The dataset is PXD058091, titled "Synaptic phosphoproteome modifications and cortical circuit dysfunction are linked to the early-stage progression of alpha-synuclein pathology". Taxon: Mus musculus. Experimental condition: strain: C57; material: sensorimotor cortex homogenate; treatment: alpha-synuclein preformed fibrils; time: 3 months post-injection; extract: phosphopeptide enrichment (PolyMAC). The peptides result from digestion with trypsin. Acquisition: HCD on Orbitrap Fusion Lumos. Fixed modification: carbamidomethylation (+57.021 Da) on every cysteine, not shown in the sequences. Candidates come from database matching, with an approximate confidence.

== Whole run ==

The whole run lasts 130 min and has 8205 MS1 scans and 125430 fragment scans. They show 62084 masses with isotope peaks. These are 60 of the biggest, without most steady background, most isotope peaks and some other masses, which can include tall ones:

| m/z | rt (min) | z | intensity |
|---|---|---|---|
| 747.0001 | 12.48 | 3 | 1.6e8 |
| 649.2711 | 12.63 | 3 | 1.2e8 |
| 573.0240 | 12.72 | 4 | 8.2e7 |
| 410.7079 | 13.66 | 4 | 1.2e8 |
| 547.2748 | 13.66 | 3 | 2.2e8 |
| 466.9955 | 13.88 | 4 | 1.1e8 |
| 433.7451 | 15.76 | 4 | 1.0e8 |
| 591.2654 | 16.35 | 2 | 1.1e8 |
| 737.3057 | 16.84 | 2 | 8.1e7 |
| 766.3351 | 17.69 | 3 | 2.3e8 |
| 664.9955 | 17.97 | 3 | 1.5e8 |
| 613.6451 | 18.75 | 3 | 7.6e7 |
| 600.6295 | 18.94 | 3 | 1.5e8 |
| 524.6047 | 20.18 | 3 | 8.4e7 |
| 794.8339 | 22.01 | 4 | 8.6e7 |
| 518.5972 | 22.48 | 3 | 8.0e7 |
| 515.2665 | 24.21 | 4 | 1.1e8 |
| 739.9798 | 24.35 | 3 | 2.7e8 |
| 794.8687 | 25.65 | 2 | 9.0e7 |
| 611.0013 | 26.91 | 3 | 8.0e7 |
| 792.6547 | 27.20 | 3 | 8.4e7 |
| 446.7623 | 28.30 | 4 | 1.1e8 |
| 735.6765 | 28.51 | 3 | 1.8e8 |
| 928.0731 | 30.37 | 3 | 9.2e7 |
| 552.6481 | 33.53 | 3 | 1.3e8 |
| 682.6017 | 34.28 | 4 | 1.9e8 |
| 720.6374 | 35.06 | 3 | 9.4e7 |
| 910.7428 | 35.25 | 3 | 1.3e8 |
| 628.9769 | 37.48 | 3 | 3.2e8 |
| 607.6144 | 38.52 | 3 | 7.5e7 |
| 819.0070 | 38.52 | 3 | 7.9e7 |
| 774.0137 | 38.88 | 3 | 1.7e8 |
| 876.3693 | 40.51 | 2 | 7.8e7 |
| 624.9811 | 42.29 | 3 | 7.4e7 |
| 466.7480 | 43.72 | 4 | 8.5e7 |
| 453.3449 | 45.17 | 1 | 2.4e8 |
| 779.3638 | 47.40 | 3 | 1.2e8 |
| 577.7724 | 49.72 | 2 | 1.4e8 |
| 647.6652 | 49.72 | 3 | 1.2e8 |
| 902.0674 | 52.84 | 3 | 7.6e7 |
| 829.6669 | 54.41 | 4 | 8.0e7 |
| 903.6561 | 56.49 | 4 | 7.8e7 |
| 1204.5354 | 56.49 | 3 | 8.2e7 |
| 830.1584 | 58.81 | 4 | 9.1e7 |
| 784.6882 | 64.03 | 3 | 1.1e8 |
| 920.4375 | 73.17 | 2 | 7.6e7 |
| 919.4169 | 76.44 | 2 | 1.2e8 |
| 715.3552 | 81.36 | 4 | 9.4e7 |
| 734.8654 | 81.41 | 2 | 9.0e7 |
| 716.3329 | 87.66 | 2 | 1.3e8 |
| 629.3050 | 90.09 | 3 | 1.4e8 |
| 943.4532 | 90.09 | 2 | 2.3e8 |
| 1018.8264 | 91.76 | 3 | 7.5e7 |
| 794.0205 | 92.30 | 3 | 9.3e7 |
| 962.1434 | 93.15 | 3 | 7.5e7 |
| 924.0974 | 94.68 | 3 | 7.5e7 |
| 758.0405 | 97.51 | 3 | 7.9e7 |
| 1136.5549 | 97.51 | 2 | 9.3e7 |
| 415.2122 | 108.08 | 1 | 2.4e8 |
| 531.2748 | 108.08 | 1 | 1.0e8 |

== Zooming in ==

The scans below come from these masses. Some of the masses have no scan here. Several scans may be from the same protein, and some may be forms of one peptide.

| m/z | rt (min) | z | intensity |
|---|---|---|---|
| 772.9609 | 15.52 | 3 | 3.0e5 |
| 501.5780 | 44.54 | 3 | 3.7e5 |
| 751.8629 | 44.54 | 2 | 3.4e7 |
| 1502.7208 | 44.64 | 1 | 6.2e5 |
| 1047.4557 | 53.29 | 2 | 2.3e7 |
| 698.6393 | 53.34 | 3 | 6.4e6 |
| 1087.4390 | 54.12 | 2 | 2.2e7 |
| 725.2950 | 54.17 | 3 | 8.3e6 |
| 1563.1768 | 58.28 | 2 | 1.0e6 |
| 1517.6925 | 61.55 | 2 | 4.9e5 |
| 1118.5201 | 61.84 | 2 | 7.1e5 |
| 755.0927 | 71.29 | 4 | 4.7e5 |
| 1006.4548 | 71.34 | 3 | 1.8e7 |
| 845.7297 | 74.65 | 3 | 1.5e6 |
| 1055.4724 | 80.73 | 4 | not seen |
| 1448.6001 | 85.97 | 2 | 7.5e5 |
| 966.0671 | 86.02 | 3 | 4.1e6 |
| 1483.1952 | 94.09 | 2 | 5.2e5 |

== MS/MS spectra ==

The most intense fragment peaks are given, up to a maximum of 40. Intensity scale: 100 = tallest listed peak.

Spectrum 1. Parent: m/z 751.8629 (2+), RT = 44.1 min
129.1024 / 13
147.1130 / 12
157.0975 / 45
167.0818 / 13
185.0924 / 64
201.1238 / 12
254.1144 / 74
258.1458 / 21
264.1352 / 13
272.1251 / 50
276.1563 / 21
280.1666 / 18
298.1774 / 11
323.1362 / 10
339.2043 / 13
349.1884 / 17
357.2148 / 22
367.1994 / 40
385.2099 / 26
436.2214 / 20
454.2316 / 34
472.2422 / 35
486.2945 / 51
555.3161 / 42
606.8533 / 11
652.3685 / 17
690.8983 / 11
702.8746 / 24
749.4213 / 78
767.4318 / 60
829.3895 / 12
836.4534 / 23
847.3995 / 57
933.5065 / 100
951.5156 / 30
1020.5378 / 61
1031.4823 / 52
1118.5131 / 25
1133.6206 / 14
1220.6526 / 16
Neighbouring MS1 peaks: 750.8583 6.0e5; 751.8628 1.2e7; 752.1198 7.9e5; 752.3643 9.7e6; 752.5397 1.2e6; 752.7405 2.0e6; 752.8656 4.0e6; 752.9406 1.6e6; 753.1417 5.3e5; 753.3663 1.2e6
Suggested sequence: SPSLSPSPPS(+79.97)PIEK
Confidence: very strong, 99%
Runners-up: n/a
Fragment annotation:
| m/z | ion |
|---|---|
| 129.10 | y1-H2O |
| 147.11 | y1 |
| 157.10 | a2 |
| 167.08 | b2-H2O |
| 185.09 | b2 |
| 201.12 | int(SL) |
| 254.11 | b3-H2O |
| 258.15 | y2-H2O |
| 272.13 | b3 |
| 276.16 | y2 |
| 280.17 | int(PSL-H2O) |
| 298.18 | int(PSL) |
| 357.21 | a4 |
| 367.20 | b4-H2O |
| 385.21 | b4 |
| 454.23 | b5-H2O |
| 472.24 | b5 |
| 486.29 | y4 |
| 555.32 | y5-H3PO4 |
| 652.37 | y6-H3PO4 |
| 702.87 | precursor-H3PO4++ |
| 749.42 | y7-H3PO4 |
| 829.39 | y7-H2O |
| 836.45 | y8-H3PO4 |
| 847.40 | y7 |
| 933.51 | y9-H3PO4 |
| 1020.54 | y10-H3PO4 |
| 1031.48 | y9 |
| 1118.51 | y10 |
| 1133.62 | y11-H3PO4 |
| 1220.65 | y12-H3PO4 |

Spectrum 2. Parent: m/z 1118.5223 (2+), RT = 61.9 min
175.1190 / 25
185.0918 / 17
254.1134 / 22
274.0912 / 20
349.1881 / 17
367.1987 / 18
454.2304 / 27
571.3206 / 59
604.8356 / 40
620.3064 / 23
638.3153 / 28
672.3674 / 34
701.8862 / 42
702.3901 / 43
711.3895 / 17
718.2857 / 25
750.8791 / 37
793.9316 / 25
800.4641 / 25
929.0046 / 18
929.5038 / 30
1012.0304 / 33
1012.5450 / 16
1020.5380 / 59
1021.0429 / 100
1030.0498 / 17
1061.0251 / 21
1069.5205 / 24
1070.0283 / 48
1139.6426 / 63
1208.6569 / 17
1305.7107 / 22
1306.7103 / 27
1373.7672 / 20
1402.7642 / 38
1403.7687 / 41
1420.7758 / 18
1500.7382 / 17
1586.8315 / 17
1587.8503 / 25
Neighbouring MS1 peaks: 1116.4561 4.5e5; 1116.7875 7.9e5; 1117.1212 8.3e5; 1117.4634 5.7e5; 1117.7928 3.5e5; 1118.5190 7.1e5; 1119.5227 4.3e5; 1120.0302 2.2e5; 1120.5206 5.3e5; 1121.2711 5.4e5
Suggested sequence: SPSLS(+79.97)PSPPS(+79.97)PIEKTPLGER
Confidence: weak, 50%
Runners-up: SPS(+79.97)LSPSPPS(+79.97)PIEKTPLGER, weak, 40%; S(+79.97)PSLSPSPPS(+79.97)PIEKTPLGER, very weak, 5%
Fragment annotation (top candidate):
| m/z | ion |
|---|---|
| 175.12 | y1 |
| 185.09 | b2 |
| 254.11 | b3-H2O |
| 367.20 | b4-H2O |
| 454.23 | b5-H3PO4 |
| 571.32 | y5 |
| 604.84 | y11-H3PO4++ |
| 638.32 | b7-H3PO4 |
| 672.37 | y6 |
| 701.89 | y13-H3PO4++ |
| 702.39 | y13-H3PO4++ 13C |
| 718.29 | b7-H2O |
| 750.88 | y13++ |
| 793.93 | y15-H3PO4++ |
| 800.46 | y7 |
| 929.50 | y8 |
| 1069.52 | precursor-H3PO4++ |
| 1070.03 | precursor-H3PO4++ 13C |
| 1139.64 | y10 |
| 1208.66 | y11-H3PO4 |
| 1305.71 | y12-H3PO4 |
| 1306.71 | y12-H3PO4 13C |
| 1402.76 | y13-H3PO4 |
| 1403.77 | y13-H3PO4 13C |
| 1500.74 | y13 |

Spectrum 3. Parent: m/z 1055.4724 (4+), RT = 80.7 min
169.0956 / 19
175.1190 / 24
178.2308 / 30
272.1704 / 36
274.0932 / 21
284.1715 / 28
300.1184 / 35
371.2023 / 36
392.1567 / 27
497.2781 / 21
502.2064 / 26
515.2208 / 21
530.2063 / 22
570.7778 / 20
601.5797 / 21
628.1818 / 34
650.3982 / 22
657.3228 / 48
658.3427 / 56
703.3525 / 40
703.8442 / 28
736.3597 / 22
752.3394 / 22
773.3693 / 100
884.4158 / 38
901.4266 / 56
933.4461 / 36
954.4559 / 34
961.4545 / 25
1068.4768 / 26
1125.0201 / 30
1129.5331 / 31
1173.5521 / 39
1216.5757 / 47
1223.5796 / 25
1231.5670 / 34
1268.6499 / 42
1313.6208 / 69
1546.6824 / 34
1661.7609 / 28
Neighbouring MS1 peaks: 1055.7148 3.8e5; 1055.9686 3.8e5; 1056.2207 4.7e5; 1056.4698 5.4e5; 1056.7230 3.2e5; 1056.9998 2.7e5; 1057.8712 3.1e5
Suggested sequence: QS(+79.97)PDHPTLGASVLHITENGPTEVDYS(+79.97)PSDIQDSSLSHK
Confidence: very weak, 10%
Runners-up: QSPDHPTLGASVLHIT(+79.97)ENGPTEVDYS(+79.97)PSDIQDSSLSHK, very weak, 5%; QSPDHPTLGAS(+79.97)VLHITENGPTEVDYS(+79.97)PSDIQDSSLSHK, very weak, 5%; QSPDHPTLGASVLHITENGPT(+79.97)EVDYS(+79.97)PSDIQDSSLSHK, very weak, 5%
Fragment annotation (top candidate):
| m/z | ion |
|---|---|
| 284.17 | y2 |
| 300.12 | int(PSD) |
| 371.20 | y3 |
| 628.18 | b5-NH3 |
| 657.32 | y12++ |
| 658.34 | y6 |
| 752.34 | b14-NH3++ |
| 773.37 | y7 |
| 884.42 | y8-NH3 |
| 901.43 | y8 |
| 1129.53 | y10 |
| 1216.58 | y11 |
| 1313.62 | y12 |

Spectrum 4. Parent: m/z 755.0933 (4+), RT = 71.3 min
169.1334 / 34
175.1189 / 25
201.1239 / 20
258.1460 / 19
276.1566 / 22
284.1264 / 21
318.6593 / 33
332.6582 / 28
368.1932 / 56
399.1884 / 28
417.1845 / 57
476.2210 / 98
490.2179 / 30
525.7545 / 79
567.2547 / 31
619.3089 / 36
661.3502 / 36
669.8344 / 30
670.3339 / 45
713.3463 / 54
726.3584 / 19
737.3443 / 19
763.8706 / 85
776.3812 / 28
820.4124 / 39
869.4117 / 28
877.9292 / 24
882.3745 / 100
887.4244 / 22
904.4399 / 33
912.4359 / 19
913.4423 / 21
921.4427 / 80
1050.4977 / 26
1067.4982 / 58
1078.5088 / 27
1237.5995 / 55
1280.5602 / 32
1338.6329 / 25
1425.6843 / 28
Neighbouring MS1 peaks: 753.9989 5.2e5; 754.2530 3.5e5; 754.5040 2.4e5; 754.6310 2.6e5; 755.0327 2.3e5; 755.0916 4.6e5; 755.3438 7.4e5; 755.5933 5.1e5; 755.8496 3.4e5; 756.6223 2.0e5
Suggested sequence: (-17.03)-QGFPDRES(+79.97)PVSDLTSTGLYQDKQEEK
Confidence: very strong, 99%
Runners-up: n/a
Fragment annotation:
| m/z | ion |
|---|---|
| 258.15 | y2-H2O |
| 276.16 | y2 |
| 399.19 | int(PVSD) |
| 490.22 | b9-H3PO4++ |
| 619.31 | y10++ |
| 661.35 | y5 |
| 669.83 | y11++ |
| 670.33 | y11++ 13C |
| 713.35 | y12++ |
| 763.87 | y13++ |
| 776.38 | y6 |
| 820.41 | y14++ |
| 869.41 | y15-NH3++ |
| 877.93 | y15++ |
| 882.37 | b8-H3PO4 |
| 887.42 | y7-NH3 |
| 904.44 | y7 |
| 912.44 | y16-H2O++ |
| 921.44 | y16++ |
| 1067.50 | y8 |
| 1078.51 | b10-H3PO4 |
| 1237.60 | y10 |
| 1280.56 | b12-H3PO4 |
| 1338.63 | y11 |
| 1425.68 | y12 |

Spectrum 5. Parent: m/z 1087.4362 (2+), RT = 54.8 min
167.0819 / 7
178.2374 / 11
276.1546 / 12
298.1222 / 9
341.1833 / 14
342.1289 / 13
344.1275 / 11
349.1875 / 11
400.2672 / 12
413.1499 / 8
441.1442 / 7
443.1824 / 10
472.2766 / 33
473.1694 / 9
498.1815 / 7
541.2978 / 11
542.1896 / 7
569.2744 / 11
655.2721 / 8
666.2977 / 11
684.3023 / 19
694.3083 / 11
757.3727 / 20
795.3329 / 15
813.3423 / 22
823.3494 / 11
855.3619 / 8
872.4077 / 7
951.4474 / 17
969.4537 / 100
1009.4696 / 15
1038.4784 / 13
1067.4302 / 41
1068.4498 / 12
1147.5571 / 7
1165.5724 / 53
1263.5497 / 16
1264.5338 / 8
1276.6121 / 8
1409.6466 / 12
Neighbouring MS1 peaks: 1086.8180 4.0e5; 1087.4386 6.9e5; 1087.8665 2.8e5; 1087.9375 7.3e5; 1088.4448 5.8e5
Suggested sequence: ASLS(+79.97)PMDEPVPDSES(+79.97)PVEK
Confidence: strong, 85%
Runners-up: AS(+79.97)LSPMDEPVPDSES(+79.97)PVEK, very weak, 10%
Fragment annotation (top candidate):
| m/z | ion |
|---|---|
| 276.15 | y2 |
| 341.18 | b4-H3PO4 |
| 342.13 | int(DEP) |
| 344.13 | int(PMD) |
| 472.28 | y4 |
| 473.17 | int(PMDE) |
| 541.30 | y5-H3PO4 |
| 569.27 | b6-H3PO4 |
| 684.30 | b7-H3PO4 |
| 757.37 | y7-H3PO4 |
| 813.34 | b8-H3PO4 |
| 872.41 | y8-H3PO4 |
| 969.45 | y9-H3PO4 |
| 1009.47 | b10-H3PO4 |
| 1067.43 | y9 |
| 1165.57 | y11-H3PO4 |
| 1263.55 | y11 |
| 1409.65 | y13-H3PO4 |

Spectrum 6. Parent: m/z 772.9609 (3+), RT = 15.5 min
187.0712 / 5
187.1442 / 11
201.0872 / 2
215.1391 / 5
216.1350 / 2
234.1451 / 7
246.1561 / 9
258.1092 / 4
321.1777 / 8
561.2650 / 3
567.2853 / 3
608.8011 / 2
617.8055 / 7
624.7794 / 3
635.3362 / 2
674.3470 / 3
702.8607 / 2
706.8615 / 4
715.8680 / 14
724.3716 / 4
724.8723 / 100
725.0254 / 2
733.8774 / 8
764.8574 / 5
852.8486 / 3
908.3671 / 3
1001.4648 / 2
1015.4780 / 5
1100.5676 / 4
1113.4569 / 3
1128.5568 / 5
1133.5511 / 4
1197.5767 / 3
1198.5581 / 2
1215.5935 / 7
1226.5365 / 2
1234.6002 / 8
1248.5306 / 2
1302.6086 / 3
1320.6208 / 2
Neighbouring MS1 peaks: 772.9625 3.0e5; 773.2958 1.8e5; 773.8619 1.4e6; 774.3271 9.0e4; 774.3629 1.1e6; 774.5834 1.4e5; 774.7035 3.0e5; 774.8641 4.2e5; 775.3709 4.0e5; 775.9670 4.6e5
Suggested sequence: GEAEQS(+79.97)EEEGEEEDKAEDAR
Confidence: strong, 90%
Runners-up: n/a
Fragment annotation:
| m/z | ion |
|---|---|
| 187.07 | b2 |
| 246.16 | y2 |
| 258.11 | b3 |
| 561.27 | y5 |
| 624.78 | y11++ |
| 852.85 | y15-H3PO4++ |
| 1248.53 | y11 |

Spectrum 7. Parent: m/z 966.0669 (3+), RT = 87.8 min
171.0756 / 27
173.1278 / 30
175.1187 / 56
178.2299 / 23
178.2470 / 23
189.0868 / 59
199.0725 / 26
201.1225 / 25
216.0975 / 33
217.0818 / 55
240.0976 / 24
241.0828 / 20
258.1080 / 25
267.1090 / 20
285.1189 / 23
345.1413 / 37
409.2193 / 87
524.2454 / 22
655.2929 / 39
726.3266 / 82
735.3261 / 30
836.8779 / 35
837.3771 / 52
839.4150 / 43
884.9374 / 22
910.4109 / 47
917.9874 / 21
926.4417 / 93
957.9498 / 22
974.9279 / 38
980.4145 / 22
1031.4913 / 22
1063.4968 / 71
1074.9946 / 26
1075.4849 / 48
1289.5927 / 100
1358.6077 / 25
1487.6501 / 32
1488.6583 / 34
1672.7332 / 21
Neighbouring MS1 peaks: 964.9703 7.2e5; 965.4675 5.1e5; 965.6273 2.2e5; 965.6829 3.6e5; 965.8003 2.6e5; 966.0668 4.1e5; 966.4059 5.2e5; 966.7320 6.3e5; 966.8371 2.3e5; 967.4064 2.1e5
Suggested sequence: SEQSSMSIEFGQES(+79.97)PEHSLAMDFSR
Confidence: very strong, 99%
Runners-up: n/a
Fragment annotation:
| m/z | ion |
|---|---|
| 173.13 | int(SI-CO) |
| 175.12 | y1 |
| 189.09 | a2 |
| 199.07 | b2-H2O |
| 201.12 | int(SI) |
| 216.10 | int(QS) |
| 217.08 | b2 |
| 240.10 | int(EQ-H2O) |
| 258.11 | int(EQ) |
| 267.11 | int(EH) |
| 345.14 | b3 |
| 409.22 | y3 |
| 524.25 | y4 |
| 655.29 | y5 |
| 726.33 | y6 |
| 836.88 | y15-H3PO4++ |
| 837.38 | y15-H3PO4++ 13C |
| 839.42 | y7 |
| 910.41 | y16-H3PO4++ |
| 926.44 | y8 |
| 974.93 | y17-H3PO4++ |
| 980.41 | b18-H3PO4++ |
| 1063.50 | y9 |
| 1074.99 | y19-H3PO4++ |
| 1289.59 | y11 |
| 1358.61 | y12-H3PO4 |
| 1487.65 | y13-H3PO4 |
| 1488.66 | y13-H3PO4 13C |
| 1672.73 | y15-H3PO4 |

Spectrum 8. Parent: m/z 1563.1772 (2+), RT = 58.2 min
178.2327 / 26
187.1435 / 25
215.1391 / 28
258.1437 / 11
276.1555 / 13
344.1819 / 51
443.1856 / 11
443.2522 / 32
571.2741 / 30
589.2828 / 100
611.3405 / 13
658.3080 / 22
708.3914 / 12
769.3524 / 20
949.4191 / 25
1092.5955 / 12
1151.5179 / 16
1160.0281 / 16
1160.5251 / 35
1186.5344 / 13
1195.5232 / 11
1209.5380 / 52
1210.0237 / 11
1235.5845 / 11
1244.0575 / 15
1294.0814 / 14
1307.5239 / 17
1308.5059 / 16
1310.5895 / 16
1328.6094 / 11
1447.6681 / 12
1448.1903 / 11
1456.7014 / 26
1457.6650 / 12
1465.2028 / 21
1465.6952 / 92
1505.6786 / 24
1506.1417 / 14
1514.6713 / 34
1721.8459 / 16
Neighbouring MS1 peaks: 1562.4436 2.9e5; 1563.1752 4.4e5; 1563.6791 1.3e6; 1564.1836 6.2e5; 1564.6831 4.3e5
Suggested sequence: TLEVVS(+79.97)PSQSVTGSAGHTPYYQS(+79.97)PTDEK
Confidence: moderate, 80%
Runners-up: n/a
Fragment annotation:
| m/z | ion |
|---|---|
| 187.14 | a2 |
| 215.14 | b2 |
| 258.14 | y2-H2O |
| 276.16 | y2 |
| 344.18 | b3 |
| 443.25 | b4 |
| 571.27 | y5-H2O |
| 589.28 | y5 |
| 611.34 | b6-H3PO4 |
| 658.31 | y6-H3PO4 |
| 708.39 | b7-H3PO4 |
| 949.42 | y8-H3PO4 |
| 1160.03 | y22-H3PO4++ |
| 1160.53 | y22-H3PO4++ 13C |
| 1209.54 | y10-H3PO4 |
| 1307.52 | y10 |
| 1310.59 | y11-H3PO4 |
| 1505.68 | b15-H2O |

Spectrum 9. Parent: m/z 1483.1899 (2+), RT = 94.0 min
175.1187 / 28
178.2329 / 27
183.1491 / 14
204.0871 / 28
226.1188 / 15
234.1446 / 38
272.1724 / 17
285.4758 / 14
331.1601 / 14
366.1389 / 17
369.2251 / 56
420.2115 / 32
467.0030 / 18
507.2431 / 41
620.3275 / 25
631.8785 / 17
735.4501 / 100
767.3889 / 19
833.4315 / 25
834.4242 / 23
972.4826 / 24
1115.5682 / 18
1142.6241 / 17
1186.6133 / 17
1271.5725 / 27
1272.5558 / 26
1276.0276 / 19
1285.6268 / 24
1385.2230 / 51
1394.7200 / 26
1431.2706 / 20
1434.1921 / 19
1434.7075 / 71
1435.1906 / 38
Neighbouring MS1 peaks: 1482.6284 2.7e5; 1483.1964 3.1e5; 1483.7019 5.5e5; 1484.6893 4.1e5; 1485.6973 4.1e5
Suggested sequence: VLSPLRS(+79.97)PPLLGSES(+79.97)PYEDFLSADSK at M+1
Confidence: weak, 55%
Runners-up: VLS(+79.97)PLRSPPLLGSES(+79.97)PYEDFLSADSK at M+1, very weak, 20%; VLSPLRS(+79.97)PPLLGS(+79.97)ESPYEDFLSADSK at M+1, very weak, 10%
Fragment annotation (top candidate):
| m/z | ion |
|---|---|
| 234.14 | y2 |
| 331.16 | y3-H2O |
| 420.21 | y4 |
| 507.24 | y5 |
| 620.33 | y6 |
| 735.45 | b7-H3PO4 |
| 767.39 | y7 |
| 833.43 | b7 |
| 1271.57 | y11 |

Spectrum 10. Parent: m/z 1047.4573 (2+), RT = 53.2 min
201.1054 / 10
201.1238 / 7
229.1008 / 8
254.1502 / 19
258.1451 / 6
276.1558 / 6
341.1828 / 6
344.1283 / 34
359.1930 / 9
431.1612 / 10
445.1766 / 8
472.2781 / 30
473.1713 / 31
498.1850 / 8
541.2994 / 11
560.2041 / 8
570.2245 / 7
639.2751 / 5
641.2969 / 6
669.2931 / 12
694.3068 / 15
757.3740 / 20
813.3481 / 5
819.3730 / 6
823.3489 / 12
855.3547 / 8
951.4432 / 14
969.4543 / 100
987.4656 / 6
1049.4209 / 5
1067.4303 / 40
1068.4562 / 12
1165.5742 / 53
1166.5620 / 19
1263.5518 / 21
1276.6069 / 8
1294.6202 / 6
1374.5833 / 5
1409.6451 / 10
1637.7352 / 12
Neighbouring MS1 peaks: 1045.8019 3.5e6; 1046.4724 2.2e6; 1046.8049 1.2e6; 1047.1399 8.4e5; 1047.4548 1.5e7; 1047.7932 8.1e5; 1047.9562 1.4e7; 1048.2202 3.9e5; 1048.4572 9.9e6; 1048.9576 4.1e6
Relative to scan 5, the neutral mass is about 79.96 Da lighter. Shared peaks include that scan's y2, y4, y9 and y11.
Suggested sequence: ASLSPMDEPVPDSES(+79.97)PVEK
Confidence: very strong, 99%
Runners-up: n/a
Fragment annotation:
| m/z | ion |
|---|---|
| 201.11 | int(PM-CO) |
| 201.12 | int(SL) |
| 229.10 | int(PM) |
| 254.15 | b3-H2O |
| 258.15 | y2-H2O |
| 276.16 | y2 |
| 341.18 | b4-H2O |
| 344.13 | int(PMD) |
| 359.19 | b4 |
| 431.16 | int(SPMD) |
| 472.28 | y4 |
| 473.17 | int(PMDE) |
| 541.30 | y5-H3PO4 |
| 570.22 | int(PMDEP) |
| 639.28 | y5 |
| 669.29 | int(PMDEPV) |
| 757.37 | y7-H3PO4 |
| 813.35 | b8-H2O |
| 819.37 | y15-H3PO4++ |
| 855.35 | y7 |
| 969.45 | y9-H3PO4 |
| 1049.42 | y9-H2O |
| 1067.43 | y9 |
| 1165.57 | y11-H3PO4 |
| 1263.55 | y11 |
| 1294.62 | y12-H3PO4 |
| 1374.58 | y12-H2O |
| 1409.65 | y13-H3PO4 |
| 1637.74 | y15-H3PO4 |

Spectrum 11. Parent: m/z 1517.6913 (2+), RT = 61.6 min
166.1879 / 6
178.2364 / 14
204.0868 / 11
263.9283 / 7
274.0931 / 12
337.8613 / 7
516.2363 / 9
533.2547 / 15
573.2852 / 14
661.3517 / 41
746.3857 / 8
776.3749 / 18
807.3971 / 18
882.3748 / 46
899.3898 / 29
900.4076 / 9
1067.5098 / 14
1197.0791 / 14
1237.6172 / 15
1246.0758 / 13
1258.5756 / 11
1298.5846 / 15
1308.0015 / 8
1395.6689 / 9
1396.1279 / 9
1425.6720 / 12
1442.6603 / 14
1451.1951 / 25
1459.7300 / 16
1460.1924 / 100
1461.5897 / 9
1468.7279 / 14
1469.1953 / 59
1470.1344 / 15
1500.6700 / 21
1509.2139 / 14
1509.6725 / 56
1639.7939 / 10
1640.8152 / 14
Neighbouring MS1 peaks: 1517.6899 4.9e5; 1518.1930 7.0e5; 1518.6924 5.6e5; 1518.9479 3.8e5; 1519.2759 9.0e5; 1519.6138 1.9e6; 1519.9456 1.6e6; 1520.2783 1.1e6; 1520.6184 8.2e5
Compared with scan 4, the neutral mass is about 17.02 Da heavier. Shared peaks include that scan's y5, y6, y8, y10 and y12.
Suggested sequence: QGFPDRES(+79.97)PVSDLTSTGLYQDKQEEK
Confidence: weak, 60%
Runners-up: QGFPDRESPVS(+79.97)DLTSTGLYQDKQEEK, very weak, 25%
Fragment annotation (top candidate):
| m/z | ion |
|---|---|
| 516.24 | y4-NH3 |
| 533.25 | y4 |
| 661.35 | y5 |
| 776.37 | y6 |
| 899.39 | b16++ |
| 1067.51 | y8 |
| 1237.62 | y10 |
| 1395.67 | b25-H3PO4++ |
| 1425.67 | y12 |
| 1468.73 | precursor-H3PO4++ |
| 1639.79 | y14 |

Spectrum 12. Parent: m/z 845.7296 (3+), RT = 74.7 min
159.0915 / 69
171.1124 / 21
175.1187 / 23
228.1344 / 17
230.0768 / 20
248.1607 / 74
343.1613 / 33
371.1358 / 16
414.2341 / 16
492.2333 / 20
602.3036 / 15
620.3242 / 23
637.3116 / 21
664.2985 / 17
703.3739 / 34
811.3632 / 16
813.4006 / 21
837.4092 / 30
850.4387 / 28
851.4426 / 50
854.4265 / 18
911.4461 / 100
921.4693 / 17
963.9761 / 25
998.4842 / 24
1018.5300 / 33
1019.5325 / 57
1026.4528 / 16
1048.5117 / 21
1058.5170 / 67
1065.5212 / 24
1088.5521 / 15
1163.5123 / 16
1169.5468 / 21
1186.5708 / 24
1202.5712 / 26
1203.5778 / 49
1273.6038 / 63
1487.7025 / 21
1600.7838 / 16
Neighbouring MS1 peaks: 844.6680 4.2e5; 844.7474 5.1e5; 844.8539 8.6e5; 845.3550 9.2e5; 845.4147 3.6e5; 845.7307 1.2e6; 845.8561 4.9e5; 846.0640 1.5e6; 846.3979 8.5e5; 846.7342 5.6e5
Suggested sequence: LGGDVS(+79.97)PTQIDVSQFGSFKEDTK
Confidence: very strong, 98%
Runners-up: n/a
Fragment annotation:
| m/z | ion |
|---|---|
| 171.11 | b2 |
| 228.13 | b3 |
| 230.08 | int(GGD) |
| 248.16 | y2 |
| 343.16 | b4 |
| 492.23 | y4 |
| 620.32 | y5 |
| 637.31 | y11++ |
| 837.41 | b9-H3PO4 |
| 854.43 | y7 |
| 911.45 | y8 |
| 963.98 | y17++ |
| 998.48 | y18-H3PO4++ |
| 1058.52 | y9 |
| 1065.52 | b11-H3PO4 |
| 1169.55 | y10-NH3 |
| 1186.57 | y10 |
| 1273.60 | y11 |
| 1487.70 | y13 |
| 1600.78 | y14 |

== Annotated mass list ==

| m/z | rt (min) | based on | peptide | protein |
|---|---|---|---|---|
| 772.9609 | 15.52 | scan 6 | GEAEQS(+79.97)EEEGEEEDKAEDAR | Map1b |
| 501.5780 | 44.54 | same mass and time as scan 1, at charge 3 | SPSLSPSPPS(+79.97)PIEK | Map1b |
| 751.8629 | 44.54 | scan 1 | SPSLSPSPPS(+79.97)PIEK | Map1b |
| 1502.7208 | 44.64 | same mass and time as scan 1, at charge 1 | SPSLSPSPPS(+79.97)PIEK | Map1b |
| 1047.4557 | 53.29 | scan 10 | ASLSPMDEPVPDSES(+79.97)PVEK | Map1b |
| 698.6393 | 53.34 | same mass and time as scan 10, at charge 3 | ASLSPMDEPVPDSES(+79.97)PVEK | Map1b |
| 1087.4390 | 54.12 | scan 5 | ASLS(+79.97)PMDEPVPDSES(+79.97)PVEK (site uncertain) | Map1b |
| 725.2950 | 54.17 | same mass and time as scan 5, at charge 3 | ASLS(+79.97)PMDEPVPDSES(+79.97)PVEK (site uncertain) | Map1b |
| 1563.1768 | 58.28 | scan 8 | TLEVVS(+79.97)PSQSVTGSAGHTPYYQS(+79.97)PTDEK (uncertain) | Map1b, if the peptide is right |
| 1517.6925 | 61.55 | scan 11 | QGFPDRES(+79.97)PVSDLTSTGLYQDKQEEK (site uncertain) | Map1b |
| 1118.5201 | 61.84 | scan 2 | SPSLS(+79.97)PSPPS(+79.97)PIEKTPLGER (site uncertain) | Map1b |
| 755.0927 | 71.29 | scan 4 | (-17.03)-QGFPDRES(+79.97)PVSDLTSTGLYQDKQEEK | Map1b |
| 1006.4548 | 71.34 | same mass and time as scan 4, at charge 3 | (-17.03)-QGFPDRES(+79.97)PVSDLTSTGLYQDKQEEK | Map1b |
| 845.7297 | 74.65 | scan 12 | LGGDVS(+79.97)PTQIDVSQFGSFKEDTK | Map1b |
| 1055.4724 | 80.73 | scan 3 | QS(+79.97)PDHPTLGASVLHITENGPTEVDYS(+79.97)PSDIQDSSLSHK (only a guess) | Map1b, if the peptide is right |
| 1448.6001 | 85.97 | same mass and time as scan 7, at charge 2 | SEQSSMSIEFGQES(+79.97)PEHSLAMDFSR | Map1b |
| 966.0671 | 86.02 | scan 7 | SEQSSMSIEFGQES(+79.97)PEHSLAMDFSR | Map1b |
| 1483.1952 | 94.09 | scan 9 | VLSPLRS(+79.97)PPLLGSES(+79.97)PYEDFLSADSK at M+1 (site uncertain) | Map1b |

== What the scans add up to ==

- Scans 1, 2, 4, 5, 6, 7, 9, 10, 11 and 12: 8 peptides of Microtubule-associated protein 1B (Map1b, P14873). These scans cover residues 1008-1027, 1251-1270, 1370-1414, 1431-1456, 1492-1514 and 1636-1660 of its 2464 residues. Scans 3 and 8 may belong here too.